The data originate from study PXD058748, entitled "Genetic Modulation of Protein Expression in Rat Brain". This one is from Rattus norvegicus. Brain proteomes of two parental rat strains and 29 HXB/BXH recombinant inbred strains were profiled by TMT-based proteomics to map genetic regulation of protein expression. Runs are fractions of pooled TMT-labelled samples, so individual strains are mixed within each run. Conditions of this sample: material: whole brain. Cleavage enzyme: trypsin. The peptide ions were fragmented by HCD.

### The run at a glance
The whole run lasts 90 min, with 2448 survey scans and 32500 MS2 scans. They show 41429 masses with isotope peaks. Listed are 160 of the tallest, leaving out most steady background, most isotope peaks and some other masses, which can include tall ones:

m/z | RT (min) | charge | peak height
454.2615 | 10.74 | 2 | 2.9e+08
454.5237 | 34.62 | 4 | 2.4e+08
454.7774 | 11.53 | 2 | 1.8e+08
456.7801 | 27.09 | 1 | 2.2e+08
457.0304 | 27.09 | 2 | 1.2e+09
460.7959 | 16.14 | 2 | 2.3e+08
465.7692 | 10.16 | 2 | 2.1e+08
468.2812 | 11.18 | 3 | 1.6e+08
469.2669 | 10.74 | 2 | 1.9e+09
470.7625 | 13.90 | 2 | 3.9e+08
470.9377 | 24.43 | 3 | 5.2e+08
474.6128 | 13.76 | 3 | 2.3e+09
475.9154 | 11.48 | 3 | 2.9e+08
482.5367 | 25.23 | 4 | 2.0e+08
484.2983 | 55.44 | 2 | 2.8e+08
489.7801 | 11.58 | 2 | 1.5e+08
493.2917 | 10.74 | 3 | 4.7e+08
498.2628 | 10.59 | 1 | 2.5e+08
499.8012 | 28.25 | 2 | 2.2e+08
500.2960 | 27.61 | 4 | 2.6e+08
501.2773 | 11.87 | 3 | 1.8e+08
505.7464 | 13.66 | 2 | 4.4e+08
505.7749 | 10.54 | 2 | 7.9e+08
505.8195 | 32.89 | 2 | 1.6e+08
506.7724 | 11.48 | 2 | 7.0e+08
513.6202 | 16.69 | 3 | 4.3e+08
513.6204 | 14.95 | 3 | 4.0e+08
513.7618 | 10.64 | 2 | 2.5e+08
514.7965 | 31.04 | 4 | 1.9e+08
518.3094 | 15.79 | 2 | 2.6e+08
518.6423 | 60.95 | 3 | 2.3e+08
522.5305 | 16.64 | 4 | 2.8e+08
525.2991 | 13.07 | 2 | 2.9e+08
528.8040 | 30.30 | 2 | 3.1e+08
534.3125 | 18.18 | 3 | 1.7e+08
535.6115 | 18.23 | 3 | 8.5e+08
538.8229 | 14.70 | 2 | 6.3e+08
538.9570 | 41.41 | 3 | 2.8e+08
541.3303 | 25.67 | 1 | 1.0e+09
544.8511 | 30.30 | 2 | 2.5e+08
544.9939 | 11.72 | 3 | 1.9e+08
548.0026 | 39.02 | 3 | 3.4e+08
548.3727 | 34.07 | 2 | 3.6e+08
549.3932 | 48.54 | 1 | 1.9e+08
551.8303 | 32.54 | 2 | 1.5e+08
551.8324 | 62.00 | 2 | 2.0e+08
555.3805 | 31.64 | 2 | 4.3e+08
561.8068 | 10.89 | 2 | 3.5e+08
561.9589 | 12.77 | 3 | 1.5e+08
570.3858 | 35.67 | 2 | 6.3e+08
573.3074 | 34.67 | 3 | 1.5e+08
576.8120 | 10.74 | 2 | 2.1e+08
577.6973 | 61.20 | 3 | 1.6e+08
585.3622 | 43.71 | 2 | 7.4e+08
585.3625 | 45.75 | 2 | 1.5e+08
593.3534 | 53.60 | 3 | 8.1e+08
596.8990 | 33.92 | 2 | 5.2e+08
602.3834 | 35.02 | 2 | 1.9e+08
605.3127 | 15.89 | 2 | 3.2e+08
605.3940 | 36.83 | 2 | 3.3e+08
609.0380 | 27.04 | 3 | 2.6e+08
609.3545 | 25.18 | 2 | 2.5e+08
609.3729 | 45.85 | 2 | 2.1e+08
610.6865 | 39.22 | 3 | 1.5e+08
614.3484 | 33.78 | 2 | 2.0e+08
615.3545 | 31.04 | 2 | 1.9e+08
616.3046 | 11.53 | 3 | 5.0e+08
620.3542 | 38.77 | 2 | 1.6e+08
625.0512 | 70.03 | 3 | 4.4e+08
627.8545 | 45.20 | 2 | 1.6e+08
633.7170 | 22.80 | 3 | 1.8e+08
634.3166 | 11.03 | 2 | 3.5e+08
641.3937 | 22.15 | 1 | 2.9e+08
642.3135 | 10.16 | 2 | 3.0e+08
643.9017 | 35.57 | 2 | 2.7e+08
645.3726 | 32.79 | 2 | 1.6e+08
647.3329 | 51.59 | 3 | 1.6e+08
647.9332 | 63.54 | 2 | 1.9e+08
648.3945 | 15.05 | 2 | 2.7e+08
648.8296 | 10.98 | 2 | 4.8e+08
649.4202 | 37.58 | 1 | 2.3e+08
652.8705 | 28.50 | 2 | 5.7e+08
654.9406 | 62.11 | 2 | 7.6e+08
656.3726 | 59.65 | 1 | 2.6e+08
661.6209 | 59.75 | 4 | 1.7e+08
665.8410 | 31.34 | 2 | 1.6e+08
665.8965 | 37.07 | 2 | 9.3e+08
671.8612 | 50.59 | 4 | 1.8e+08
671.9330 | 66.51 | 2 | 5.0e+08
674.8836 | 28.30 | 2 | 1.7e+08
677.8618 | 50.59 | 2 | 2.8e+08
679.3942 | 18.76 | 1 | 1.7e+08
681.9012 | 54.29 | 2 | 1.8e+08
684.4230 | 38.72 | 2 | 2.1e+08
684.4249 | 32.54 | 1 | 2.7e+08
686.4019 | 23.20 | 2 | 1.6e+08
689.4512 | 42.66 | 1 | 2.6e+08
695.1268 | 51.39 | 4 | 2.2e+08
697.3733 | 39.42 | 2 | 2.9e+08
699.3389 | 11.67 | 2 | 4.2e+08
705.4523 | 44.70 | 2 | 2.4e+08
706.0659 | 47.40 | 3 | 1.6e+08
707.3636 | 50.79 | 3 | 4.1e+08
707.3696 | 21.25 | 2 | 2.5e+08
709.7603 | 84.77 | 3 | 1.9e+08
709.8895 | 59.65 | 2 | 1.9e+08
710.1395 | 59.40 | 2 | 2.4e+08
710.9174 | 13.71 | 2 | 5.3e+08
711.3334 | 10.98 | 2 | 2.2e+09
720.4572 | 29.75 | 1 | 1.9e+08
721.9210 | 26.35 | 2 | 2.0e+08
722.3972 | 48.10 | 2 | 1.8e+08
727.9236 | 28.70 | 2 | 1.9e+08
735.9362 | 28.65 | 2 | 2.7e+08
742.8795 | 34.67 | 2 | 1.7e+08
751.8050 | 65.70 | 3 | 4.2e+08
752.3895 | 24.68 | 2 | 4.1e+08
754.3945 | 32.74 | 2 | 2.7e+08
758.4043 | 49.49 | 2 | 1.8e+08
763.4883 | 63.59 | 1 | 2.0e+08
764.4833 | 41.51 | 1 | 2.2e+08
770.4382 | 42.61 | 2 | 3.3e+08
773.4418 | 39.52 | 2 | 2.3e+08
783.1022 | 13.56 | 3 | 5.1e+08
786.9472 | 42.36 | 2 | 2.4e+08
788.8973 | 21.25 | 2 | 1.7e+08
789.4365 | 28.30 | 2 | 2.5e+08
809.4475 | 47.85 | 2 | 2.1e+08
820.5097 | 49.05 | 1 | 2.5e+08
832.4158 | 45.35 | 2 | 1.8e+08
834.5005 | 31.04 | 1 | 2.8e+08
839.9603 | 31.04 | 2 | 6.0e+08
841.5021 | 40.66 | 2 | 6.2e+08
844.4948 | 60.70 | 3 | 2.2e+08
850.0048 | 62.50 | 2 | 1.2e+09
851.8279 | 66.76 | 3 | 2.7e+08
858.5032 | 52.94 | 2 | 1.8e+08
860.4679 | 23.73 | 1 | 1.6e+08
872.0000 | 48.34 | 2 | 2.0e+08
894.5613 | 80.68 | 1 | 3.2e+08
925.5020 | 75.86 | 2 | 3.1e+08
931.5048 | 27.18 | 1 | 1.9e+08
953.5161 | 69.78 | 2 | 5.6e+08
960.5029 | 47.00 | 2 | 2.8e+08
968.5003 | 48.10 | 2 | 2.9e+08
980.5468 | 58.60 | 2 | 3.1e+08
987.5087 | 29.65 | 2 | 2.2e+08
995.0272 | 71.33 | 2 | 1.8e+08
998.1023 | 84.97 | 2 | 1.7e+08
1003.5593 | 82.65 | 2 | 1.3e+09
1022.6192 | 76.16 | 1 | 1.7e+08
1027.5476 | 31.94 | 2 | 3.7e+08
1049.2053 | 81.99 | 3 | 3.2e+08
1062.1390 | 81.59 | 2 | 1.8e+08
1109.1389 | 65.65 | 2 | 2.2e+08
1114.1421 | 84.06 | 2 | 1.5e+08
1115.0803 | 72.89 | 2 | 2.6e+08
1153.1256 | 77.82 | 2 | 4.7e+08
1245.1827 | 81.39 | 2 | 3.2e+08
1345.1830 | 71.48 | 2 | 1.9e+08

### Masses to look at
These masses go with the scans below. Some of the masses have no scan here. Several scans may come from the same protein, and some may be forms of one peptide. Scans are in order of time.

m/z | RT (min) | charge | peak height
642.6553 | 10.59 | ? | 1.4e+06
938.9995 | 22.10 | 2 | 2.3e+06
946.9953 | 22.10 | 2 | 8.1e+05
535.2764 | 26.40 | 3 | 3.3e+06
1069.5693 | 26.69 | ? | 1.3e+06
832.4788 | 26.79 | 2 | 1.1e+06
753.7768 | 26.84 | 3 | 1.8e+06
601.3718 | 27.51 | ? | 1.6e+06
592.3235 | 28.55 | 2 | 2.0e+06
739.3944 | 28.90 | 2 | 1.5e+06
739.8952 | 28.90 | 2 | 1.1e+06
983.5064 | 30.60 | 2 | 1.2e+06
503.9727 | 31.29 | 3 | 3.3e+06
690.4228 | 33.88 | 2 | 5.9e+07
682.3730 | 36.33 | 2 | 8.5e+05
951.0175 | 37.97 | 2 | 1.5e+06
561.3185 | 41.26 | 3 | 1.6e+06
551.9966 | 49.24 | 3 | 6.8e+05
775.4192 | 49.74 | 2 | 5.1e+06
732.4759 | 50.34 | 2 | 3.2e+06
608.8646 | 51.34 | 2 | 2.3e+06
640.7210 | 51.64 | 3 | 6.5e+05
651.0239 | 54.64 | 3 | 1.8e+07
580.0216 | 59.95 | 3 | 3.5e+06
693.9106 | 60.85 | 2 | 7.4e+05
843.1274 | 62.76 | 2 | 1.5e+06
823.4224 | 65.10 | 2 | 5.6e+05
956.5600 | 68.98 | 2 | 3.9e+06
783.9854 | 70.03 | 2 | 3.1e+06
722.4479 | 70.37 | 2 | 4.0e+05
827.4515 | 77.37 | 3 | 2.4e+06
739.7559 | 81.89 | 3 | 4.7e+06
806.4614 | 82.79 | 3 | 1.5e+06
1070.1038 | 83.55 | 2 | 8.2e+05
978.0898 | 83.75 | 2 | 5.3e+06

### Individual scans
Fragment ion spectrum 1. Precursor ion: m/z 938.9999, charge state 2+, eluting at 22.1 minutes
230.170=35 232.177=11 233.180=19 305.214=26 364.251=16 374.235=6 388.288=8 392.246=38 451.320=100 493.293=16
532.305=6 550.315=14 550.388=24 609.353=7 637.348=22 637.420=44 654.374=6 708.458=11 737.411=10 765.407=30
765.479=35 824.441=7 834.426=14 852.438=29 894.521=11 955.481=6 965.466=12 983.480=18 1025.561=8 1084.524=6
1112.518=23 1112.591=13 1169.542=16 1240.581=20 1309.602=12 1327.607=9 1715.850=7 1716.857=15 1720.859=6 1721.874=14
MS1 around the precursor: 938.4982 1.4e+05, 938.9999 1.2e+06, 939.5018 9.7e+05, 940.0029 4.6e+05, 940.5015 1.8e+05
Marked peaks: 451.320 (y1 +K(+304.21)), 550.388 (y2 +V), 637.420 (y3 +S), 708.458 (y4 +A), 765.479 (y5 +G), 894.521 (y6 +E), 1025.561 (y7 +M), 1112.591 (y8 +S), 392.246 (b1 +(+304.21)-S), 493.293 (b2 +T), 550.315 (b3 +G), 637.348 (b4 +S), 765.407 (b5 +Q), 852.438 (b6 +S), 983.480 (b7 +M), 1112.518 (b8 +E), 1169.542 (b9 +G), 1240.581 (b10 +A), 1327.607 (b11 +S), 532.305 (b3-H2O), 834.426 (b6-H2O), 965.466 (b7-H2O), 1309.602 (b11-H2O), 364.251 (a1), 609.353 (a4), 737.411 (a5), 824.441 (a6), 955.481 (a7), 1084.524 (a8), 305.214 (intact tag)
Match: (+304.21)-STGSQSMEGASVK(+304.21)
Estimated probability: 99%
Other possibilities: -
Protein: WASH complex subunit 2 (Washc2, Q80X08)

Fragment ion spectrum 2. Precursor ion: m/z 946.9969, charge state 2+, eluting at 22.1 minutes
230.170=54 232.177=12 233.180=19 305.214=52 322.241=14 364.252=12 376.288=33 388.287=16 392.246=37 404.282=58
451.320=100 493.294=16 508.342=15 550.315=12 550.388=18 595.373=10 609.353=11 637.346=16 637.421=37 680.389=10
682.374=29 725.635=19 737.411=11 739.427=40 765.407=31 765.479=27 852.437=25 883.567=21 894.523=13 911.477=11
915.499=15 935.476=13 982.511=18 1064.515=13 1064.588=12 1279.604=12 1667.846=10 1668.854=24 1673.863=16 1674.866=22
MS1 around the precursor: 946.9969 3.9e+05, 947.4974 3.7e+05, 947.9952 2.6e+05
Compared with scan 1, this peptide measures about 15.99 Da heavier. Shared peaks include that scan's b4, b5, b6, y1, y2, y3, y5 and y6.
Marked peaks: 451.320 (y1 +K(+304.21)), 550.388 (y2 +V), 637.421 (y3 +S), 765.479 (y5 +GA), 894.523 (y6 +E), 392.246 (b1 +(+304.21)-S), 493.294 (b2 +T), 550.315 (b3 +G), 637.346 (b4 +S), 765.407 (b5 +Q), 852.437 (b6 +S), 1064.588 (y8-CH4SO), 935.476 (b7-CH4SO), 1064.515 (b8-CH4SO), 1279.604 (b11-CH4SO), 364.252 (a1), 609.353 (a4), 737.411 (a5), 305.214 (intact tag)
Match: (+304.21)-STGSQSM(+15.99)EGASVK(+304.21)
Estimated probability: 99%
Other possibilities: -
Protein: WASH complex subunit 2 (Washc2, Q80X08)

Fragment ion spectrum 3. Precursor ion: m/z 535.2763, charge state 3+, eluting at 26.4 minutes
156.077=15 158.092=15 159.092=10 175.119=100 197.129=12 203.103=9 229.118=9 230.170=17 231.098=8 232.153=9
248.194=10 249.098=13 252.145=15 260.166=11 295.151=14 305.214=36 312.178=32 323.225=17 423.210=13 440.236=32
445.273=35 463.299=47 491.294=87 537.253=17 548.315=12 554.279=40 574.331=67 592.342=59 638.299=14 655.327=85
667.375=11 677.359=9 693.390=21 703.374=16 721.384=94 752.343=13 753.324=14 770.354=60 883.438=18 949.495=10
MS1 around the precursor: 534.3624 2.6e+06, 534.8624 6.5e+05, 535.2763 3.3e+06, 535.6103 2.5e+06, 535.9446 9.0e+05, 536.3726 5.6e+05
Marked peaks: 175.119 (y1 +R), 312.178 (y2 +H), 440.236 (y3 +Q), 554.279 (y4 +N), 655.327 (y5 +T), 770.354 (y6 +D), 883.438 (y7 +L), 491.294 (b1 +(+304.21)-W), 592.342 (b2 +T), 721.384 (b3 +E), 949.495 (b5 +LD), 158.092 (y1-NH3), 295.151 (y2-NH3), 423.210 (y3-NH3), 537.253 (y4-NH3), 638.299 (y5-NH3), 752.343 (y6-H2O), 753.324 (y6-NH3), 574.331 (b2-H2O), 703.374 (b3-H2O), 463.299 (a1), 693.390 (a3), 203.103 (internal-TE-CO), 229.118 (internal-LD), 231.098 (internal-TE), 159.092 (imm W), 305.214 (intact tag)
Match: (+304.21)-WTELDTNQHR
Estimated probability: 99%
Other possibilities: -
Protein: Striatin-interacting protein 1 (Strip1, G3V8E2)

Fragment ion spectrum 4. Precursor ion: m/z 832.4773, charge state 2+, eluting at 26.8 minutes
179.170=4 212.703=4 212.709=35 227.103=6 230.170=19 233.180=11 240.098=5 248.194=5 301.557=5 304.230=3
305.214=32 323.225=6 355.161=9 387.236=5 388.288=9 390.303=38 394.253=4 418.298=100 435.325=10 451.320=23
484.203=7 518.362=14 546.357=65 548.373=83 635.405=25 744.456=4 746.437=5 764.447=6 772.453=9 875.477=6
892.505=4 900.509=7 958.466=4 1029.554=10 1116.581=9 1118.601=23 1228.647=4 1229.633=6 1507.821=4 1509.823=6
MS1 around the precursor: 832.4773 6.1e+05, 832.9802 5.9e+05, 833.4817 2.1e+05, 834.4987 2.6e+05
Marked peaks: 451.320 (y1 +K(+304.21)), 548.373 (y2 +P), 635.405 (y3 +S), 764.447 (y4 +E), 892.505 (y5 +Q), 1118.601 (y7 +PE), 418.298 (b1 +(+304.21)-L), 546.357 (b2 +Q), 772.453 (b4 +PE), 900.509 (b5 +Q), 1029.554 (b6 +E), 1116.581 (b7 +S), 746.437 (y4-H2O), 875.477 (y5-NH3), 1228.647 (y8-H2O), 1229.633 (y8-NH3), 390.303 (a1), 518.362 (a2), 744.456 (a4), 227.103 (internal-PE), 355.161 (internal-QPE), 484.203 (internal-PEQE), 305.214 (intact tag)
Match: (+304.21)-LQPEQESPK(+304.21)
Estimated probability: 99%
Other possibilities: -
Protein: Apoptotic chromatin condensation inducer in the nucleus (Acin1, E9PST5)

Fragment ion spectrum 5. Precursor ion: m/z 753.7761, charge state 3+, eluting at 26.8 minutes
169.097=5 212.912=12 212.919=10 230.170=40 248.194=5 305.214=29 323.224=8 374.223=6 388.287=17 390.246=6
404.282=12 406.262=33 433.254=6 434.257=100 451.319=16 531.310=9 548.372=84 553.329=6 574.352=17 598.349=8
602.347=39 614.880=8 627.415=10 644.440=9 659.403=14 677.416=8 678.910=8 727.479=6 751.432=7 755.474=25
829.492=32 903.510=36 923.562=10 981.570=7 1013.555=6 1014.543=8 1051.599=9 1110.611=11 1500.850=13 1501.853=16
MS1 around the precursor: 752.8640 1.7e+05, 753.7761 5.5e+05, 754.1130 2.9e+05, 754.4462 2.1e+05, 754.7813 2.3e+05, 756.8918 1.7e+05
Marked peaks: 451.319 (y1 +K(+304.21)), 548.372 (y2 +P), 677.416 (y3 +E), 903.510 (y5 +PE), 829.492 (y9^2+), 553.329 (y9^3+), 434.257 (b1 +(+304.21)-E), 531.310 (b2 +P), 602.347 (b3 +A), 614.880 (b6^2+ +PPK(+304.21)), 678.910 (b7^2+ +Q), 659.403 (y3-H2O), 1013.555 (y6-H2O), 1014.543 (y6-NH3), 406.262 (a1), 574.352 (a3), 169.097 (internal-PA), 627.415 (internal-PPK(+304.21)), 755.474 (internal-PPK(+304.21)Q), 923.562 (internal-PAPPK(+304.21)Q), 981.570 (internal-PPK(+304.21)QPE), 305.214 (intact tag)
Match: (+304.21)-EPAPPK(+304.21)QPEEPK(+304.21)
Estimated probability: 99%
Other possibilities: -
Protein: Prosaposin (Psap, P10960)

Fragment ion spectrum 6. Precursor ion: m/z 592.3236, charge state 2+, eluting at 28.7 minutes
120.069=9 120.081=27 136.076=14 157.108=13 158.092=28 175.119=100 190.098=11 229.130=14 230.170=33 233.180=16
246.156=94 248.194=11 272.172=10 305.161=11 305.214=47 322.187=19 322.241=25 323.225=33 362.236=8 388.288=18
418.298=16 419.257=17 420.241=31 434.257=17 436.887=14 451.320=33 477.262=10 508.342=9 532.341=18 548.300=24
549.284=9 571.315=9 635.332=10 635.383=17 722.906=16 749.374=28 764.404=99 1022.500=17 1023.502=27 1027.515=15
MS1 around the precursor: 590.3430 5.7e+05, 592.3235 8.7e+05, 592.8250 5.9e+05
Marked peaks: 175.119 (y1 +R), 322.187 (y2 +F), 764.404 (y7), 420.241 (b1 +(+304.21)-D), 477.262 (b2 +G), 548.300 (b3 +A), 635.332 (b4 +S), 749.374 (b5 +N), 157.108 (y1-H2O), 158.092 (y1-NH3), 305.161 (y2-NH3), 120.081 (imm F), 305.214 (intact tag)
Match: (+304.21)-DGASNIFR
Estimated probability: 99%
Other possibilities: -
Protein: Carboxyl-terminal PDZ ligand of neuronal nitric oxide synthase protein (Nos1ap, O54960)

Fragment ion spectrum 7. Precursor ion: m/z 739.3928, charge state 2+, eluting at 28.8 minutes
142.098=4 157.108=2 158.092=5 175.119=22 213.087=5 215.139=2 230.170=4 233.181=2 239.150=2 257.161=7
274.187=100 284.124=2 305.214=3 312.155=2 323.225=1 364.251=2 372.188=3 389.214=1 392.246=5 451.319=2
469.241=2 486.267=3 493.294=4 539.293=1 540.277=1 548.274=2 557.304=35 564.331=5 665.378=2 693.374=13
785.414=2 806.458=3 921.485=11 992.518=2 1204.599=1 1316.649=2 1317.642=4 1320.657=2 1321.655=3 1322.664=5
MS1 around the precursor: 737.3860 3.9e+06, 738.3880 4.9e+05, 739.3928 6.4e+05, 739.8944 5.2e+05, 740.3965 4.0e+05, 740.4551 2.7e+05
Marked peaks: 175.119 (y1 +R), 274.187 (y2 +V), 389.214 (y3 +D), 486.267 (y4 +P), 557.304 (y5 +A), 785.414 (y7 +ID), 392.246 (b1 +(+304.21)-S), 493.294 (b2 +T), 564.331 (b3 +A), 693.374 (b4 +E), 806.458 (b5 +I), 921.485 (b6 +D), 992.518 (b7 +A), 1204.599 (b9 +PD), 157.108 (y1-H2O), 158.092 (y1-NH3), 257.161 (y2-NH3), 372.188 (y3-NH3), 469.241 (y4-NH3), 539.293 (y5-H2O), 540.277 (y5-NH3), 364.251 (a1), 665.378 (a4), 213.087 (internal-PD), 284.124 (internal-DAP), 312.155 (internal-PDV), 305.214 (intact tag)
Match: (+304.21)-STAEIDAPDVR
Estimated probability: 99%
Other possibilities: -
Protein: Dishevelled-binding antagonist of beta-catenin 3 (Dact3, M0R4J7)

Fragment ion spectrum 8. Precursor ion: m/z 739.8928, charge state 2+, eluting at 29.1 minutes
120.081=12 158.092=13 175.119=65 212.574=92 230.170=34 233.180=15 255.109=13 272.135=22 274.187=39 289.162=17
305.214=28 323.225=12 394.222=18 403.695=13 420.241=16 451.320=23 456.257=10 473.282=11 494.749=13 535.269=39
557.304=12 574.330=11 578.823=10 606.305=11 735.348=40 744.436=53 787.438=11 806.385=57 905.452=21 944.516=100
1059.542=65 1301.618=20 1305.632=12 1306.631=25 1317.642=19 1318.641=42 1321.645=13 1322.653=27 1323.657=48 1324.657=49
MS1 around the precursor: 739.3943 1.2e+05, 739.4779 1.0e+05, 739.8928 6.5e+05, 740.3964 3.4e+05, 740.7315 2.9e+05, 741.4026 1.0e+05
Marked peaks: 175.119 (y1 +R), 289.162 (y2 +N), 473.282 (y4 +AL), 574.330 (y5 +T), 744.436 (y7 +AV), 944.516 (y9 +AE), 1059.542 (y10 +D), 420.241 (b1 +(+304.21)-D), 535.269 (b2 +D), 606.305 (b3 +A), 735.348 (b4 +E), 806.385 (b5 +A), 905.452 (b6 +V), 158.092 (y1-NH3), 272.135 (y2-NH3), 456.257 (y4-NH3), 557.304 (y5-NH3), 305.214 (intact tag)
Match: (+304.21)-DDAEAVTALNR
Estimated probability: 99%
Other possibilities: -
Protein: TBC1 domain family member 8B (Tbc1d8b, A0A0G2K9M5)

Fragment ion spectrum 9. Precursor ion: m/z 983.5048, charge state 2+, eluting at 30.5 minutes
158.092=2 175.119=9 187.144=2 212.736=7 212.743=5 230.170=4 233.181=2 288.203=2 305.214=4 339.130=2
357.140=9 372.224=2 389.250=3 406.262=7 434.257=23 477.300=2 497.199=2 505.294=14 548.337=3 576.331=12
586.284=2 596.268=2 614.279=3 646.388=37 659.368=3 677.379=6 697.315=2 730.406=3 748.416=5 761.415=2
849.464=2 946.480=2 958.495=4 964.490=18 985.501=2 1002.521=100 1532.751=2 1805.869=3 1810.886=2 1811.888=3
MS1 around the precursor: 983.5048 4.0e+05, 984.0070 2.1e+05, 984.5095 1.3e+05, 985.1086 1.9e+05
Marked peaks: 175.119 (y1 +R), 288.203 (y2 +L), 389.250 (y3 +T), 646.388 (y6 +SAV), 761.415 (y7 +D), 1002.521 (y10 +PGS), 1532.751 (y16), 434.257 (b1 +(+304.21)-E), 505.294 (b2 +A), 576.331 (b3 +A), 677.379 (b4 +T), 748.416 (b5 +A), 849.464 (b6 +T), 964.490 (b7 +D), 158.092 (y1-NH3), 372.224 (y3-NH3), 985.501 (y10-NH3), 659.368 (b4-H2O), 730.406 (b5-H2O), 946.480 (b7-H2O), 406.262 (a1), 477.300 (a2), 548.337 (a3), 357.140 (internal-DPGS), 305.214 (intact tag)
Match: (+304.21)-EAATATDPGSDSAVTLR
Estimated probability: 99%
Other possibilities: -
Protein: Solute carrier family 30, member 10 (Slc30a10, D3ZJB7)

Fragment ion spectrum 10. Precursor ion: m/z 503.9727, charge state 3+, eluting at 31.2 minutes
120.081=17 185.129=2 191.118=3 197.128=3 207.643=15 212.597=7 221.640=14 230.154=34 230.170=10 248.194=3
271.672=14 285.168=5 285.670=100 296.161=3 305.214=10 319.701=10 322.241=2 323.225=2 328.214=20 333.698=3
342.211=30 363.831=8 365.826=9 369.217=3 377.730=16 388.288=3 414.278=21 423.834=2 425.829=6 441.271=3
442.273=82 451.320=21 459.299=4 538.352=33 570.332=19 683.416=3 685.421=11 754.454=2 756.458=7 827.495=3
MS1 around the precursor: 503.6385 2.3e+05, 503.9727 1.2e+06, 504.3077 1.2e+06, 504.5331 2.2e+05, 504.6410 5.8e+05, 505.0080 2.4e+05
Marked peaks: 451.320 (y1 +K(+304.21)), 538.352 (y2 +S), 685.421 (y3 +F), 756.458 (y4 +A), 827.495 (y5 +A), 442.273 (b1 +(+304.21)-H), 221.640 (b1^2+), 570.332 (b2 +Q), 285.670 (b2^2+), 683.416 (b3 +L), 342.211 (b3^2+), 754.454 (b4 +A), 377.730 (b4^2+), 333.698 (b3-NH3^2+), 369.217 (b4-NH3^2+), 414.278 (a1), 185.129 (internal-LA), 120.081 (imm F), 305.214 (intact tag)
Match: (+304.21)-HQLAAFSK(+304.21)
Estimated probability: 99%
Other possibilities: -
Protein: Talin 2 (Tln2, D3ZA84)

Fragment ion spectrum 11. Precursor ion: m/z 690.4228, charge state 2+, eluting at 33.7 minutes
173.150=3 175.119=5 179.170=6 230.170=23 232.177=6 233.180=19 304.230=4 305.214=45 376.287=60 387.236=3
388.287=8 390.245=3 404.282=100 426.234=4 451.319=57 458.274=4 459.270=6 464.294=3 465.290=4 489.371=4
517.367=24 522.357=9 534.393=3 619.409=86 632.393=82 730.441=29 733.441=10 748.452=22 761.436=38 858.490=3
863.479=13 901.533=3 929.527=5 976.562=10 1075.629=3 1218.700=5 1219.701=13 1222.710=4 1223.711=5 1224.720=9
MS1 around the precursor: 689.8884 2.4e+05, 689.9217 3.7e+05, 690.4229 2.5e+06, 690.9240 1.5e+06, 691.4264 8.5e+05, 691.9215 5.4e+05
Marked peaks: 451.319 (y1 +K(+304.21)), 522.357 (y2 +A), 619.409 (y3 +P), 748.452 (y4 +E), 976.562 (y6 +EV), 404.282 (b1 +(+304.21)-V), 632.393 (b3 +EV), 761.436 (b4 +E), 858.490 (b5 +P), 929.527 (b6 +A), 730.441 (y4-H2O), 376.287 (a1), 733.441 (a4), 901.533 (a6), 305.214 (intact tag)
Match: (+304.21)-VEVEPAK(+304.21)
Estimated probability: 95%
Other possibilities: -
Protein: Titin (Ttn, A0A8I5ZUN3)

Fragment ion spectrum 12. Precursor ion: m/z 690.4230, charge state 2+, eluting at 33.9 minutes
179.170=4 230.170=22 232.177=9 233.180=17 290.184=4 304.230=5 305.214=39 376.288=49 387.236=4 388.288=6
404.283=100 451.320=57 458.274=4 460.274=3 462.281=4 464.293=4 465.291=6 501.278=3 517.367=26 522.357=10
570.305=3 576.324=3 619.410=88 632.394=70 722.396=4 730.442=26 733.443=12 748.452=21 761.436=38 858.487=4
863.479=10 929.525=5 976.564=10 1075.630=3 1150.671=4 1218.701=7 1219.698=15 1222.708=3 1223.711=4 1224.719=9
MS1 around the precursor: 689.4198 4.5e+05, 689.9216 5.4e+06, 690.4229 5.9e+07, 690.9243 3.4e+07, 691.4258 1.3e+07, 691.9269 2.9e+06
Same precursor as scan 11 and at about the same time. Shared peaks include that scan's b4, b5, b6, y1, y2, y3, y4 and y6.
Marked peaks: 451.320 (y1 +K(+304.21)), 522.357 (y2 +A), 619.410 (y3 +P), 748.452 (y4 +E), 976.564 (y6 +EV), 404.283 (b1 +(+304.21)-V), 632.394 (b3 +EV), 761.436 (b4 +E), 858.487 (b5 +P), 929.525 (b6 +A), 730.442 (y4-H2O), 376.288 (a1), 733.443 (a4), 305.214 (intact tag)
Match: (+304.21)-VEVEPAK(+304.21)
Estimated probability: 95%
Other possibilities: -
Protein: Titin (Ttn, A0A8I5ZUN3)

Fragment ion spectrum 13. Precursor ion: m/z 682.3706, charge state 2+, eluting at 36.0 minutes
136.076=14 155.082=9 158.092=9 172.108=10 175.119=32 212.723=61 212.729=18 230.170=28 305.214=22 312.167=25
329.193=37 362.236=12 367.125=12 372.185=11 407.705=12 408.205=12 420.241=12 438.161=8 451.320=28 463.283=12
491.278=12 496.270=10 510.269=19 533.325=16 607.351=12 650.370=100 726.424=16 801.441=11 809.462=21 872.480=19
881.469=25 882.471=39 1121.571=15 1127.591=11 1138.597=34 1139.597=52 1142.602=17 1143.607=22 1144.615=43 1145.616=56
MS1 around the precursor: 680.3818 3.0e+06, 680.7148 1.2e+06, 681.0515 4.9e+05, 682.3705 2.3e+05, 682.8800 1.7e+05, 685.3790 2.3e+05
Marked peaks: 175.119 (y1 +R), 329.193 (y3 +PG), 726.424 (y8), 362.236 (b1 +(+304.21)-G), 491.278 (b2 +E), 158.092 (y1-NH3), 312.167 (y3-NH3), 809.462 (y9-CH4SO), 801.441 (b6-CH4SO), 872.480 (b7-CH4SO), 463.283 (a2), 650.370 (prec-CH4SO^2+), 305.214 (intact tag)
Match: (+304.21)-GEM(+15.99)GLGAVPGR
Estimated probability: 99%
Other possibilities: -
Protein: Putative hydroxypyruvate isomerase (Hyi, F1LZJ4)

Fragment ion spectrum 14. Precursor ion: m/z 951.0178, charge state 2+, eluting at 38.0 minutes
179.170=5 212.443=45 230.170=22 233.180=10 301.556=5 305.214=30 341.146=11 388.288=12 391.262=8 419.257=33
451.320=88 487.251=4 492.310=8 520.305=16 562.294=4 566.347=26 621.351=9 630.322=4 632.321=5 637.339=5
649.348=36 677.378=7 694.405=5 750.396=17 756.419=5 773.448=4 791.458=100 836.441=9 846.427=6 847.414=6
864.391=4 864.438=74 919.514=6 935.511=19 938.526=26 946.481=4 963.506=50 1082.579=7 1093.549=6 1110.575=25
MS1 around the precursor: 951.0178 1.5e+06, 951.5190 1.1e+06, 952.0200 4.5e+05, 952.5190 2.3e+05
Marked peaks: 451.320 (y1 +K(+304.21)), 566.347 (y2 +D), 694.405 (y3 +Q), 791.458 (y4 +P), 938.526 (y5 +F), 419.257 (b1 +(+304.21)-N), 520.305 (b2 +T), 649.348 (b3 +E), 750.396 (b4 +T), 864.438 (b5 +N), 963.506 (b6 +V), 1110.575 (b7 +F), 677.378 (y3-NH3), 773.448 (y4-H2O), 632.321 (b3-NH3), 846.427 (b5-H2O), 847.414 (b5-NH3), 946.481 (b6-NH3), 1093.549 (b7-NH3), 391.262 (a1), 492.310 (a2), 621.351 (a3), 836.441 (a5), 935.511 (a6), 1082.579 (a7), 341.146 (internal-PQD), 305.214 (intact tag)
Match: (+304.21)-NTETNVFPQDK(+304.21)
Estimated probability: 99%
Other possibilities: -
Protein: Leukemia inhibitory factor receptor (Lifr, O70535)

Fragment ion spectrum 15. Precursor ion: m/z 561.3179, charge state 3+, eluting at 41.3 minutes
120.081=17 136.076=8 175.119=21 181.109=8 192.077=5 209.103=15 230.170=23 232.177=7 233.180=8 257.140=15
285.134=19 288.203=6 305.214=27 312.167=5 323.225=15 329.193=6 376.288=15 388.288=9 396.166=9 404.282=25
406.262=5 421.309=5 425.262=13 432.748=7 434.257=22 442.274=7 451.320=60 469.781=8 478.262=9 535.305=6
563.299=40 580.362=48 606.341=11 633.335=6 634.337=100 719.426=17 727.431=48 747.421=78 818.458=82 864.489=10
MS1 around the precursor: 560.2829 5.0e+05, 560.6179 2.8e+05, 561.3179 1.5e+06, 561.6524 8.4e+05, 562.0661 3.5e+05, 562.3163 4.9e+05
Marked peaks: 451.320 (y1 +K(+304.21)), 580.362 (y2 +E), 727.431 (y3 +F), 864.489 (y4 +H), 432.748 (y4^2+), 434.257 (b1 +(+304.21)-E), 563.299 (b2 +E), 634.337 (b3 +A), 747.421 (b4 +L), 818.458 (b5 +A), 478.262 (b6^2+ +H), 406.262 (a1), 535.305 (a2), 606.341 (a3), 719.426 (a4), 181.109 (internal-AH-CO), 209.103 (internal-AH), 257.140 (internal-HF-CO), 285.134 (internal-HF), 120.081 (imm F), 305.214 (intact tag)
Match: (+304.21)-EEALAHFEK(+304.21)
Estimated probability: 99%
Other possibilities: -
Protein: RING-type E3 ubiquitin transferase (Trim36, F1LY63)

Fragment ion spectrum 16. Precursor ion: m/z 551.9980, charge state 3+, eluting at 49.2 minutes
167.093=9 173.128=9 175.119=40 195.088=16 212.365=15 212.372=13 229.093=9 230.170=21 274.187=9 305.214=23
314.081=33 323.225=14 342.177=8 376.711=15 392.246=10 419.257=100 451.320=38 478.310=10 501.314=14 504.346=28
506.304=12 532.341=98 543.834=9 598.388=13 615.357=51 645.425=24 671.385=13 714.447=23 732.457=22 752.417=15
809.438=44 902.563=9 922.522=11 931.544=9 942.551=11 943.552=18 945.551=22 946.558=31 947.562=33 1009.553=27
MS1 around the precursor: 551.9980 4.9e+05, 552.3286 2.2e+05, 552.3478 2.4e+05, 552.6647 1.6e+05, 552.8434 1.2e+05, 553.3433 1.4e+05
Marked peaks: 175.119 (y1 +R), 274.187 (y2 +V), 501.314 (y4 +NI), 615.357 (y5 +N), 752.417 (y6 +H), 376.711 (y6^2+), 809.438 (y7 +G), 922.522 (y8 +L), 1009.553 (y9 +S), 419.257 (b1 +(+304.21)-N), 532.341 (b2 +L), 645.425 (b3 +L), 732.457 (b4 +S), 902.563 (b6 +LG), 714.447 (b4-H2O), 504.346 (a2), 167.093 (internal-GH-CO), 195.088 (internal-GH), 229.093 (internal-NN), 342.177 (internal-NNI), 305.214 (intact tag)
Match: (+304.21)-NLLSLGHNNIVR
Estimated probability: 99%
Other possibilities: -
Protein: Cleavage stimulation factor subunit 1 (Cstf1, Q5BJQ6)

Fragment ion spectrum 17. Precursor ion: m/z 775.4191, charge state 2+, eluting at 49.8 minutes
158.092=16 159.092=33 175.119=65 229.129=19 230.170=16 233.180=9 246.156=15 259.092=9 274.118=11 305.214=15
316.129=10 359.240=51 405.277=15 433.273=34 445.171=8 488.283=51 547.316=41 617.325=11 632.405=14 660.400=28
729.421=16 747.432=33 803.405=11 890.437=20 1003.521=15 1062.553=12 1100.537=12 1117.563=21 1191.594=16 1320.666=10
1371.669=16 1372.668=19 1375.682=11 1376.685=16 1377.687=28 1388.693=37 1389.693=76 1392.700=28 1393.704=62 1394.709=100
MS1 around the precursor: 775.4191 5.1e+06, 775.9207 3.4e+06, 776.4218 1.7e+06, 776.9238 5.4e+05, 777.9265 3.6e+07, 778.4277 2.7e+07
Marked peaks: 175.119 (y1 +R), 246.156 (y2 +A), 359.240 (y3 +I), 488.283 (y4 +E), 617.325 (y5 +E), 803.405 (y6 +W), 890.437 (y7 +S), 1003.521 (y8 +L), 1117.563 (y9 +N), 433.273 (b1 +(+304.21)-Q), 547.316 (b2 +N), 660.400 (b3 +L), 747.432 (b4 +S), 1062.553 (b6 +WE), 1191.594 (b7 +E), 158.092 (y1-NH3), 229.129 (y2-NH3), 1100.537 (y9-NH3), 729.421 (b4-H2O), 405.277 (a1), 632.405 (a3), 259.092 (internal-EE), 274.118 (internal-SW), 316.129 (internal-WE), 445.171 (internal-WEE), 159.092 (imm W), 305.214 (intact tag)
Match: (+304.21)-QNLSWEEIAR
Estimated probability: 99%
Other possibilities: -
Protein: 2-methoxy-6-polyprenyl-1,4-benzoquinol methylase, mitochondrial (Coq5, Q4G064)

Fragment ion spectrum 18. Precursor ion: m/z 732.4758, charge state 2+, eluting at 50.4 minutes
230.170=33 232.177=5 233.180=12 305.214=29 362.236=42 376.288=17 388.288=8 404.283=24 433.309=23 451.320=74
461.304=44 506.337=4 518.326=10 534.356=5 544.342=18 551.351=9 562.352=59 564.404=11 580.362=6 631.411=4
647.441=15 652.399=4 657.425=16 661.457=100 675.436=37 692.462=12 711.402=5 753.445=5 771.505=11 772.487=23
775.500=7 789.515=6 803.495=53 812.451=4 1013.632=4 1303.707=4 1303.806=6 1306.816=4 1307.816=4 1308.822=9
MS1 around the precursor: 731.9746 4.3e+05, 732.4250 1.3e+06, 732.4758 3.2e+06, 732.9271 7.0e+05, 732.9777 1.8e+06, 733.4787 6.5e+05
Marked peaks: 451.320 (y1 +K(+304.21)), 564.404 (y2 +L), 661.457 (y3 +P), 789.515 (y4 +Q), 362.236 (b1 +(+304.21)-G), 461.304 (b2 +V), 562.352 (b3 +T), 675.436 (b4 +I), 803.495 (b5 +Q), 1013.632 (b7 +PL), 771.505 (y4-H2O), 772.487 (y4-NH3), 544.342 (b3-H2O), 657.425 (b4-H2O), 433.309 (a2), 534.356 (a3), 647.441 (a4), 775.500 (a5), 305.214 (intact tag)
Match: (+304.21)-GVTIQPLK(+304.21)
Estimated probability: 99%
Other possibilities: -
Protein: Large ribosomal subunit protein uL15m (Mrpl15, A6JFJ5)

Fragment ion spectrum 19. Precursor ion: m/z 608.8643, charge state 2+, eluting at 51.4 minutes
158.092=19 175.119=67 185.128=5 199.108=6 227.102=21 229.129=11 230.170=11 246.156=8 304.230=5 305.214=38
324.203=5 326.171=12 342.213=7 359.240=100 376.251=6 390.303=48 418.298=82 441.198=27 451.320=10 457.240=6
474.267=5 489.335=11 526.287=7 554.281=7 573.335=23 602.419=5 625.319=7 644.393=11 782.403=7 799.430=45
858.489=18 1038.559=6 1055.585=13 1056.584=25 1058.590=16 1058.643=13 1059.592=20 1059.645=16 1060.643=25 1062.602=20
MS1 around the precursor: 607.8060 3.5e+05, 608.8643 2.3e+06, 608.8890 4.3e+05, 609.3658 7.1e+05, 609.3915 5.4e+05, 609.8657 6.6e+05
Marked peaks: 175.119 (y1 +R), 246.156 (y2 +A), 359.240 (y3 +L), 474.267 (y4 +D), 573.335 (y5 +V), 799.430 (y7 +PE), 418.298 (b1 +(+304.21)-I), 644.393 (b3 +PE), 858.489 (b5 +VD), 158.092 (y1-NH3), 229.129 (y2-NH3), 342.213 (y3-NH3), 457.240 (y4-NH3), 782.403 (y7-NH3), 390.303 (a1), 185.128 (internal-LA), 199.108 (internal-PE-CO), 227.102 (internal-PE), 326.171 (internal-PEV), 441.198 (internal-PEVD), 554.281 (internal-PEVDL), 625.319 (internal-PEVDLA), 305.214 (intact tag)
Match: (+304.21)-IPEVDLAR
Estimated probability: 99%
Other possibilities: -
Protein: Prosaposin (Psap, P10960)

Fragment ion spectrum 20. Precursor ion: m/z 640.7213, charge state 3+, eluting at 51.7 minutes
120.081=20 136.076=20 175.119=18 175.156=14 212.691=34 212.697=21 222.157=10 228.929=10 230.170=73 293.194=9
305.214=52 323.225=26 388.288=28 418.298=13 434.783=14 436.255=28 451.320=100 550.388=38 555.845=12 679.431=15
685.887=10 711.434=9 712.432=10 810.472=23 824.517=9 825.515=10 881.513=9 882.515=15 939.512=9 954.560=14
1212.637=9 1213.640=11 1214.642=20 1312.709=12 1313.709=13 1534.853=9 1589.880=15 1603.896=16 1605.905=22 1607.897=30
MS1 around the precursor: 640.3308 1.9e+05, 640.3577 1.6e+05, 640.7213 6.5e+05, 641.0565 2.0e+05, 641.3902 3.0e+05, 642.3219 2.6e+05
Marked peaks: 451.320 (y1 +K(+304.21)), 550.388 (y2 +V), 679.431 (y3 +E), 810.472 (y4 +M), 939.512 (y5 +E), 436.255 (b1 +(+304.21)-M), 434.783 (b2^2+ +K(+304.21)), 555.845 (b4^2+ +LE), 685.887 (b6^2+ +ME), 305.214 (intact tag)
Match: (+304.21)-MK(+304.21)LEMEVK(+304.21)
Estimated probability: 99%
Other possibilities: -
Protein: Unconventional myosin-VI (Myo6, A0A8I6ACM8)

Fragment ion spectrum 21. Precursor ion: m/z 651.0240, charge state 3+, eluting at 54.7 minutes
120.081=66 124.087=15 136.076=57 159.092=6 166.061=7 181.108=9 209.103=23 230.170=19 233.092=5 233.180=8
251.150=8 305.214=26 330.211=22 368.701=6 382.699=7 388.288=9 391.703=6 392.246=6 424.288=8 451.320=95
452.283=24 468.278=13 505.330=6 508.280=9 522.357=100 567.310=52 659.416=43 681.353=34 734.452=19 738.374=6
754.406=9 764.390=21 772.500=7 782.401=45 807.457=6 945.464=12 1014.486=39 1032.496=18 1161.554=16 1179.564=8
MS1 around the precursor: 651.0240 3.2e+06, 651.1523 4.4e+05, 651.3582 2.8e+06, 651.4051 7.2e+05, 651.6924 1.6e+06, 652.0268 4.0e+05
Marked peaks: 451.320 (y1 +K(+304.21)), 522.357 (y2 +A), 659.416 (y3 +H), 330.211 (y3^2+), 772.500 (y4 +I), 452.283 (b1 +(+304.21)-F), 567.310 (b2 +D), 681.353 (b3 +N), 782.401 (b4 +T), 945.464 (b5 +Y), 1032.496 (b6 +S), 1179.564 (b7 +F), 505.330 (y2-NH3), 764.390 (b4-H2O), 1014.486 (b6-H2O), 1161.554 (b7-H2O), 424.288 (a1), 754.406 (a4), 181.108 (internal-HA-CO), 209.103 (internal-HA), 251.150 (internal-IH), 120.081 (imm F), 136.076 (imm Y), 305.214 (intact tag)
Match: (+304.21)-FDNTYSFIHAK(+304.21)
Estimated probability: 99%
Other possibilities: -
Protein: SEC14-like protein 2 (Sec14l2, Q99MS0)

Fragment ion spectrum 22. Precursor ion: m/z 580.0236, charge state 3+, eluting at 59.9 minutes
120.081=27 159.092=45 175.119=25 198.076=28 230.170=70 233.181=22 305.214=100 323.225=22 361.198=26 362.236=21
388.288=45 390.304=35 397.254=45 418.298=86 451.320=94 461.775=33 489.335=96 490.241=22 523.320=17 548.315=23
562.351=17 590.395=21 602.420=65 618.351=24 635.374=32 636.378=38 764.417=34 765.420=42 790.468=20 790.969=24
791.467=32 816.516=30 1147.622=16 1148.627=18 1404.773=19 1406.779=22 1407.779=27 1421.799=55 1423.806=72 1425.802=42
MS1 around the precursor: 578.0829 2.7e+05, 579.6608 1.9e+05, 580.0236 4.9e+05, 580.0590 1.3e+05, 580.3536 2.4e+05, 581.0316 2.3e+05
Marked peaks: 451.320 (y1 +K(+304.21)), 397.254 (y3^2+ +WR), 461.775 (y4^2+ +E), 418.298 (b1 +(+304.21)-L), 489.335 (b2 +A), 602.420 (b3 +I), 816.516 (b5 +VD), 590.395 (y2-NH3), 390.304 (a1), 159.092 (imm W), 305.214 (intact tag)
Match: (+304.21)-LAIVDEWRK(+304.21)
Estimated probability: 99%
Other possibilities: -
Protein: N-acylneuraminate cytidylyltransferase (Cmas, F7F0E0)

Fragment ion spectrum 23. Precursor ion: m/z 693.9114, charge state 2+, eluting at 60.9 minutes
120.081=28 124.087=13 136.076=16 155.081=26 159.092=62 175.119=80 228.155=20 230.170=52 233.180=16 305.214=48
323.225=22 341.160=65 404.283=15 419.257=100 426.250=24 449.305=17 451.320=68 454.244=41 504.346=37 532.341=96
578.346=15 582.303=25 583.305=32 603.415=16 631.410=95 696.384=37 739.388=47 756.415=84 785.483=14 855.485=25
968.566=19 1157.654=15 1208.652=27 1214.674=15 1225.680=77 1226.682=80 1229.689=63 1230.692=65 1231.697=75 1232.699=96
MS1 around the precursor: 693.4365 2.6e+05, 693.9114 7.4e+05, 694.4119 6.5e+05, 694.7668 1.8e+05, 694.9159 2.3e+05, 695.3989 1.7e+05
Marked peaks: 175.119 (y1 +R), 756.415 (y6), 855.485 (y7 +V), 968.566 (y8 +I), 419.257 (b1 +(+304.21)-N), 532.341 (b2 +I), 631.410 (b3 +V), 785.483 (b5 +PG), 739.388 (y6-NH3), 504.346 (a2), 603.415 (a3), 341.160 (internal-PGW), 454.244 (internal-PGWL), 582.303 (internal-PGWLQ), 159.092 (imm W), 305.214 (intact tag)
Match: (+304.21)-NIVPGWLQR
Estimated probability: 99%
Other possibilities: -
Protein: Nuclear pore complex protein Nup153 (Nup153, P49791)

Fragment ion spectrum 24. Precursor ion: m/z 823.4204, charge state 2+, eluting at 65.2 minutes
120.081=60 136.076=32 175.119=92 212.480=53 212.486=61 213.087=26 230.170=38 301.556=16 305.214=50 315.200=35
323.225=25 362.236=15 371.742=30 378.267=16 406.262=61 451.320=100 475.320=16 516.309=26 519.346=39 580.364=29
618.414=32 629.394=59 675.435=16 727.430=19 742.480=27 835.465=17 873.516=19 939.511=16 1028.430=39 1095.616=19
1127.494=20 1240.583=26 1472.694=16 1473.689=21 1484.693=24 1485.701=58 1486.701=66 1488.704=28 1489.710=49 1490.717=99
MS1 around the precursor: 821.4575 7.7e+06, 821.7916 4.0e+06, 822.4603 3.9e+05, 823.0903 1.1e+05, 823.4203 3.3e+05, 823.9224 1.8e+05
Marked peaks: 175.119 (y1 +R), 1028.430 (y8), 1127.494 (y9 +V), 1240.583 (y10 +L), 406.262 (b1 +(+304.21)-T), 519.346 (b2 +L), 618.414 (b3 +V), 675.435 (b4 +G), 835.465 (b5 +C(+57.02)), 1095.616 (b7 +FL), 378.267 (a1), 120.081 (imm F), 305.214 (intact tag)
Match: (+304.21)-TLVGC(+57.02)FLC(+57.02)TDR
Estimated probability: 99%
Other possibilities: -
Protein: N(alpha)-acetyltransferase 38, NatC auxiliary subunit (Naa38, A0ABK0LJ99)

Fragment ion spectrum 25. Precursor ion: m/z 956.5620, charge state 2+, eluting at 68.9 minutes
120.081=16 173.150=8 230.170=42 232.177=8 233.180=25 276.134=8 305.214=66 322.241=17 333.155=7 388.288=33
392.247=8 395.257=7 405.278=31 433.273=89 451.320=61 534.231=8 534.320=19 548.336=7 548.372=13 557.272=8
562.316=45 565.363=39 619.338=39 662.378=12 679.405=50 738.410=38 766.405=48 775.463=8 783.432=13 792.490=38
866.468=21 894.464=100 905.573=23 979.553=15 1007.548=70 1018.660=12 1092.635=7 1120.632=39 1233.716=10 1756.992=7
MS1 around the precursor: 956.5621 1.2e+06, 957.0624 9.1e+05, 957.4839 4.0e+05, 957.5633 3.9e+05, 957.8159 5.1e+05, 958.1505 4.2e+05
Marked peaks: 451.320 (y1 +K(+304.21)), 565.363 (y2 +N), 679.405 (y3 +N), 792.490 (y4 +L), 905.573 (y5 +L), 1018.660 (y6 +L), 433.273 (b1 +(+304.21)-Q), 562.316 (b2 +E), 619.338 (b3 +G), 766.405 (b4 +F), 894.464 (b5 +Q), 1007.548 (b6 +L), 1120.632 (b7 +L), 1233.716 (b8 +L), 548.336 (y2-NH3), 662.378 (y3-NH3), 775.463 (y4-NH3), 405.278 (a1), 534.320 (a2), 738.410 (a4), 866.468 (a5), 979.553 (a6), 1092.635 (a7), 276.134 (internal-FQ), 333.155 (internal-GFQ), 120.081 (imm F), 305.214 (intact tag)
Match: (+304.21)-QEGFQLLLNNK(+304.21)
Estimated probability: 99%
Other possibilities: -
Protein: Regulator of microtubule dynamics protein 3 (Rmdn3, Q66H15)

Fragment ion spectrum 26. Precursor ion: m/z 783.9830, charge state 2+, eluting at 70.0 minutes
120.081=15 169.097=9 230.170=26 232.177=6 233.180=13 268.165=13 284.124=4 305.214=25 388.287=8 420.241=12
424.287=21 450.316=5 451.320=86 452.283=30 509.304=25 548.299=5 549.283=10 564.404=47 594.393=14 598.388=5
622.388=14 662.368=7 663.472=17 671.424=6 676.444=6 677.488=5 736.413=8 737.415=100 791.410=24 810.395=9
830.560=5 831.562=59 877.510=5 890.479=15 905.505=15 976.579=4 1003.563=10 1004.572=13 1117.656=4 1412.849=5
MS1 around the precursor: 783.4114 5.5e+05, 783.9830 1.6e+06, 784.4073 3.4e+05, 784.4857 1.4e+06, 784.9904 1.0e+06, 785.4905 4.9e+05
Marked peaks: 451.320 (y1 +K(+304.21)), 564.404 (y2 +L), 677.488 (y3 +I), 420.241 (b1 +(+304.21)-D), 549.283 (b2 +E), 662.368 (b3 +L), 791.410 (b4 +E), 890.479 (b5 +V), 1003.563 (b6 +I), 305.214 (intact tag)
Match: (+304.21)-DELEVILK(+304.21)
Estimated probability: 99%
Other possibilities: -
Protein: Neprilysin (Mme, P07861) (or a close relative)

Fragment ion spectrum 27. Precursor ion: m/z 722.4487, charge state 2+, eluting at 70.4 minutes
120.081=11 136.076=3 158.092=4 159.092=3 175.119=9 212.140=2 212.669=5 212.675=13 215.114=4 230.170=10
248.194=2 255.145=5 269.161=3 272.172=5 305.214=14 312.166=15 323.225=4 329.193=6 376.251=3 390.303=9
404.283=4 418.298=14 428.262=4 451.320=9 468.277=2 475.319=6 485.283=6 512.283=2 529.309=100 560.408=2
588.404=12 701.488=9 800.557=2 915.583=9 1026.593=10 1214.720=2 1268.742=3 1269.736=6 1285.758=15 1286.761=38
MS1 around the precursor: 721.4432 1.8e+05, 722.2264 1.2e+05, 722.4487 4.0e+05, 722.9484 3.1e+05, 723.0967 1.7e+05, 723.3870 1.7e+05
Marked peaks: 175.119 (y1 +R), 272.172 (y2 +P), 329.193 (y3 +G), 428.262 (y4 +V), 529.309 (y5 +T), 1026.593 (y10), 418.298 (b1 +(+304.21)-L), 475.319 (b2 +G), 588.404 (b3 +L), 701.488 (b4 +L), 800.557 (b5 +V), 915.583 (b6 +D), 158.092 (y1-NH3), 255.145 (y2-NH3), 312.166 (y3-NH3), 512.283 (y5-NH3), 390.303 (a1), 560.408 (a3), 305.214 (intact tag)
Match: (+304.21)-LGLLVDTVGPR
Estimated probability: 99%
Other possibilities: -
Protein: Carboxypeptidase Q (Cpq, Q6IRK9)

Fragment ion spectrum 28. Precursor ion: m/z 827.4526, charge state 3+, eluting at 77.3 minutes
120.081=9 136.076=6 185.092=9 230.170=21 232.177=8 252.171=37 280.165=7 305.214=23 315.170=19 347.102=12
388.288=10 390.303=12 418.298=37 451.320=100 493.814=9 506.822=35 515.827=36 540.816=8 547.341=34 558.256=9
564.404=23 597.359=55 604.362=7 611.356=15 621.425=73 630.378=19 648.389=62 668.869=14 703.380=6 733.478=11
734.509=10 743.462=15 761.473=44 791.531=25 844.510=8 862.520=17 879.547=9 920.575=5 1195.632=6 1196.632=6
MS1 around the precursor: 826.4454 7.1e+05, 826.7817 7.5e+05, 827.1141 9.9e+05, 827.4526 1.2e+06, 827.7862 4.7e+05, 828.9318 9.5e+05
Marked peaks: 451.320 (y1 +K(+304.21)), 564.404 (y2 +L), 621.425 (y3 +G), 734.509 (y4 +L), 791.531 (y5 +G), 920.575 (y6 +E), 1195.632 (y8 +DC(+57.02)), 418.298 (b1 +(+304.21)-I), 547.341 (b2 +E), 648.389 (b3 +T), 761.473 (b4 +I), 862.520 (b5 +T), 630.378 (b3-H2O), 743.462 (b4-H2O), 844.510 (b5-H2O), 390.303 (a1), 733.478 (a4), 347.102 (internal-C(+57.02)EG), 136.076 (imm Y), 305.214 (intact tag), 1196.632 (y8 isotope)
Match: (+304.21)-IETITM(+15.99)IYDC(+57.02)EGLGLK(+304.21)
Estimated probability: 90%
Other possibilities: -
Protein: SEC14-like protein 2 (Sec14l2, Q99MS0)

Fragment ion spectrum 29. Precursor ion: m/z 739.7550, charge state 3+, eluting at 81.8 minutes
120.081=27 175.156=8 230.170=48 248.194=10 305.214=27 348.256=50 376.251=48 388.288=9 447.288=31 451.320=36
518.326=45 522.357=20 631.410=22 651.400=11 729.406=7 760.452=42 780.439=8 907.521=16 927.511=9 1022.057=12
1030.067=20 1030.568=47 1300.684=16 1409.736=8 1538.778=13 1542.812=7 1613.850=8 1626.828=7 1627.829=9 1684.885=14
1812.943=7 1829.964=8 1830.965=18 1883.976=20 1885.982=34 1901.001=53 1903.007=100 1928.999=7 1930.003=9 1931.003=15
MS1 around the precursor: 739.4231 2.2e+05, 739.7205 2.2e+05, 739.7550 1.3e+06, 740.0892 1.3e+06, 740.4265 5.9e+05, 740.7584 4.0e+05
Marked peaks: 451.320 (y1 +K(+304.21)), 522.357 (y2 +A), 651.400 (y3 +E), 780.439 (y4 +E), 927.511 (y5 +F), 729.406 (y9^2+), 376.251 (b1 +(+304.21)-A), 447.288 (b2 +A), 518.326 (b3 +A), 631.410 (b4 +L), 760.452 (b5 +E), 907.521 (b6 +F), 348.256 (a1), 120.081 (imm F), 305.214 (intact tag)
Match: (+304.21)-AAALEFLNRFEEAK(+304.21)
Estimated probability: 99%
Other possibilities: -
Protein: Stress-induced-phosphoprotein 1 (Stip1, O35814)

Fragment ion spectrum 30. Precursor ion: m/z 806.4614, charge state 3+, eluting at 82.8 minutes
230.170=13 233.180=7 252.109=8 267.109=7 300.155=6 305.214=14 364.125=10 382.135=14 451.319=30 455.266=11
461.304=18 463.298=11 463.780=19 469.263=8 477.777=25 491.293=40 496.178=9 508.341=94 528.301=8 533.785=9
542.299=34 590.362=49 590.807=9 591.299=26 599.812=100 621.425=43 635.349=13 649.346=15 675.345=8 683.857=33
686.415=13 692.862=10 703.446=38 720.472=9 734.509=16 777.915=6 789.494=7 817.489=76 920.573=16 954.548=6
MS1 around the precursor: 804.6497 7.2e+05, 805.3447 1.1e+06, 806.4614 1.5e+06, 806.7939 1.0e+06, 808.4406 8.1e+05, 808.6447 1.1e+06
Marked peaks: 451.319 (y1 +K(+304.21)), 508.341 (y2 +G), 621.425 (y3 +L), 734.509 (y4 +L), 920.573 (y6 +GE), 491.293 (b1 +(+304.21)-W), 590.362 (b2 +V), 703.446 (b3 +L), 817.489 (b4 +N), 954.548 (b5 +H), 477.777 (b5^2+), 542.299 (b6^2+ +E), 599.812 (b7^2+ +D), 649.346 (b8^2+ +V), 692.862 (b9^2+ +S), 777.915 (b11^2+ +LG), 469.263 (b5-NH3^2+), 533.785 (b6-NH3^2+), 590.807 (b7-H2O^2+), 591.299 (b7-NH3^2+), 683.857 (b9-H2O^2+), 463.298 (a1), 789.494 (a4), 252.109 (internal-NH), 267.109 (internal-HE), 300.155 (internal-LGE), 364.125 (internal-HED-H2O), 382.135 (internal-HED), 496.178 (internal-NHED), 305.214 (intact tag)
Match: (+304.21)-WVLNHEDVSLGELLGK(+304.21)
Estimated probability: 99%
Other possibilities: -
Protein: Tyrosine-protein kinase Fer (Fer, P09760)

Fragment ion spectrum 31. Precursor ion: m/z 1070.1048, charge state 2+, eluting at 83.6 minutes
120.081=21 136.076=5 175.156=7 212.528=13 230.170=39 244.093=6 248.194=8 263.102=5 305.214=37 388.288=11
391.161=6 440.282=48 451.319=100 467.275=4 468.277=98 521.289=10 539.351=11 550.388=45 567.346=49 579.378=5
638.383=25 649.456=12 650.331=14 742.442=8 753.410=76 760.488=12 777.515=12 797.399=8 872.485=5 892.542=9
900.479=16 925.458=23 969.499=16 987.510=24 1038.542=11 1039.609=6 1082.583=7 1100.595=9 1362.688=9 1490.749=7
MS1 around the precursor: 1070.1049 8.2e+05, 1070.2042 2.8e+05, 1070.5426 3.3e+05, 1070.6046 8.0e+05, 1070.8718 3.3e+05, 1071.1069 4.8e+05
Marked peaks: 451.319 (y1 +K(+304.21)), 550.388 (y2 +V), 649.456 (y3 +V), 777.515 (y4 +Q), 892.542 (y5 +D), 1039.609 (y6 +F), 468.277 (b1 +(+304.21)-Y), 567.346 (b2 +V), 638.383 (b3 +A), 753.410 (b4 +D), 900.479 (b5 +F), 987.510 (b6 +S), 1100.595 (b7 +L), 1362.688 (b9 +FD), 1490.749 (b10 +Q), 760.488 (y4-NH3), 969.499 (b6-H2O), 1082.583 (b7-H2O), 440.282 (a1), 539.351 (a2), 872.485 (a5), 244.093 (internal-DQ), 263.102 (internal-DF), 391.161 (internal-FDQ), 120.081 (imm F), 136.076 (imm Y), 305.214 (intact tag)
Match: (+304.21)-YVADFSLFDQVVK(+304.21)
Estimated probability: 99%
Other possibilities: -
Protein: ATP-sensitive inward rectifier potassium channel 10 (Kcnj10, P49655)

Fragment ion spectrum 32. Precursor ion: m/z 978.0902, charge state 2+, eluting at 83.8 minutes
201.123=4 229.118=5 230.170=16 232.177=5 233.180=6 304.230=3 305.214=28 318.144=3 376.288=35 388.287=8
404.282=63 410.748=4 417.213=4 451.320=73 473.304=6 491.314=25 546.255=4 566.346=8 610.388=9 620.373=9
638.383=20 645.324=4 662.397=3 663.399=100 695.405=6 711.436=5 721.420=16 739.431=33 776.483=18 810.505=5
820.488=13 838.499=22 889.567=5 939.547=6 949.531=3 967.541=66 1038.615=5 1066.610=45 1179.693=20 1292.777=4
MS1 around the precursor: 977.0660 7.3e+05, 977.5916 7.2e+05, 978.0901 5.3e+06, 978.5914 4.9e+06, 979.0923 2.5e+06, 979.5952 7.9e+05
Marked peaks: 451.320 (y1 +K(+304.21)), 566.346 (y2 +D), 663.399 (y3 +P), 776.483 (y4 +L), 889.567 (y5 +L), 404.282 (b1 +(+304.21)-V), 491.314 (b2 +S), 638.383 (b3 +F), 739.431 (b4 +T), 838.499 (b5 +V), 967.541 (b6 +E), 1066.610 (b7 +V), 1179.693 (b8 +L), 1292.777 (b9 +L), 473.304 (b2-H2O), 620.373 (b3-H2O), 721.420 (b4-H2O), 820.488 (b5-H2O), 949.531 (b6-H2O), 376.288 (a1), 610.388 (a3), 711.436 (a4), 810.505 (a5), 939.547 (a6), 1038.615 (a7), 201.123 (internal-TV), 229.118 (internal-VE), 305.214 (intact tag)
Match: (+304.21)-VSFTVEVLLPDK(+304.21)
Estimated probability: 99%
Other possibilities: -
Protein: SEC14-like protein 2 (Sec14l2, Q99MS0)

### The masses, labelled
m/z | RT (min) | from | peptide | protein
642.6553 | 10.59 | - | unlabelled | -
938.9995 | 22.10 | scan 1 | (+304.21)-STGSQSMEGASVK(+304.21) | Washc2
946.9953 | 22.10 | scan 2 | (+304.21)-STGSQSM(+15.99)EGASVK(+304.21) | Washc2
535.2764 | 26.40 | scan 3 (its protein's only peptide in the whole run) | (+304.21)-WTELDTNQHR | Strip1 (rests on one peptide)
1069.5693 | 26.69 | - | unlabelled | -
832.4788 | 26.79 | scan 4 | (+304.21)-LQPEQESPK(+304.21) | Acin1
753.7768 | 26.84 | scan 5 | (+304.21)-EPAPPK(+304.21)QPEEPK(+304.21) | Psap
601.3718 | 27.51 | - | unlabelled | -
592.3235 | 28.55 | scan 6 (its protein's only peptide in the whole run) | (+304.21)-DGASNIFR | Nos1ap (rests on one peptide)
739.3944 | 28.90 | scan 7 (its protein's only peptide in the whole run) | (+304.21)-STAEIDAPDVR | Dact3 (rests on one peptide)
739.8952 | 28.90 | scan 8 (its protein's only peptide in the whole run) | (+304.21)-DDAEAVTALNR | Tbc1d8b (rests on one peptide)
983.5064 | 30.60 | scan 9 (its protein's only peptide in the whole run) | (+304.21)-EAATATDPGSDSAVTLR | Slc30a10 (rests on one peptide)
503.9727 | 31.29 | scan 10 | (+304.21)-HQLAAFSK(+304.21) | Tln2
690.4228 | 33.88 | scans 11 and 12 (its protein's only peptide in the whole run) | (+304.21)-VEVEPAK(+304.21) | Ttn (rests on one peptide)
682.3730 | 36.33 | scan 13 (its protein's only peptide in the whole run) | (+304.21)-GEM(+15.99)GLGAVPGR | Hyi (rests on one peptide)
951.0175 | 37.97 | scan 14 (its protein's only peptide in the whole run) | (+304.21)-NTETNVFPQDK(+304.21) | Lifr (rests on one peptide)
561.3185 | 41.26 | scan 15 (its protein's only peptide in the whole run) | (+304.21)-EEALAHFEK(+304.21) | Trim36 (rests on one peptide)
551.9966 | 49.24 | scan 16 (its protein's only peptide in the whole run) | (+304.21)-NLLSLGHNNIVR | Cstf1 (rests on one peptide)
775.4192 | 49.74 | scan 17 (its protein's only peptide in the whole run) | (+304.21)-QNLSWEEIAR | Coq5 (rests on one peptide)
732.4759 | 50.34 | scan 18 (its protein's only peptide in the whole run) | (+304.21)-GVTIQPLK(+304.21) | Mrpl15 (rests on one peptide)
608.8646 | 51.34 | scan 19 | (+304.21)-IPEVDLAR | Psap
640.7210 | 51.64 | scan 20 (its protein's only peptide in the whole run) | (+304.21)-MK(+304.21)LEMEVK(+304.21) | Myo6 (rests on one peptide)
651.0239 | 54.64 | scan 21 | (+304.21)-FDNTYSFIHAK(+304.21) | Sec14l2
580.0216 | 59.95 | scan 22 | (+304.21)-LAIVDEWRK(+304.21) | Cmas
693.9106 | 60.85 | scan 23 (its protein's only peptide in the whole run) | (+304.21)-NIVPGWLQR | Nup153 (rests on one peptide)
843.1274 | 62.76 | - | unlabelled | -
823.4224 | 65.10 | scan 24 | (+304.21)-TLVGC(+57.02)FLC(+57.02)TDR | Naa38
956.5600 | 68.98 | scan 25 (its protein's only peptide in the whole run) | (+304.21)-QEGFQLLLNNK(+304.21) | Rmdn3 (rests on one peptide)
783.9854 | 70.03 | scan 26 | (+304.21)-DELEVILK(+304.21) | Mme (or a close relative)
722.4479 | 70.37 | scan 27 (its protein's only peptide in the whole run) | (+304.21)-LGLLVDTVGPR | Cpq (rests on one peptide)
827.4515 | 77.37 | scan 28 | (+304.21)-IETITM(+15.99)IYDC(+57.02)EGLGLK(+304.21) | Sec14l2
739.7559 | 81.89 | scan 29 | (+304.21)-AAALEFLNRFEEAK(+304.21) | Stip1
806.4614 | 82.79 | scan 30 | (+304.21)-WVLNHEDVSLGELLGK(+304.21) | Fer
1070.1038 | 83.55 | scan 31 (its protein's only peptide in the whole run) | (+304.21)-YVADFSLFDQVVK(+304.21) | Kcnj10 (rests on one peptide)
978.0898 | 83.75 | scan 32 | (+304.21)-VSFTVEVLLPDK(+304.21) | Sec14l2

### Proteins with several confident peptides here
- Scans 5 and 19: 2 peptides of Prosaposin (Psap, P10960). These scans cover residues 158-165 and 411-422 of its 554 residues.
- Scans 21, 28 and 32: 3 peptides of SEC14-like protein 2 (Sec14l2, Q99MS0). These scans cover residues 146-161, 365-375 and 377-388 of its 403 residues.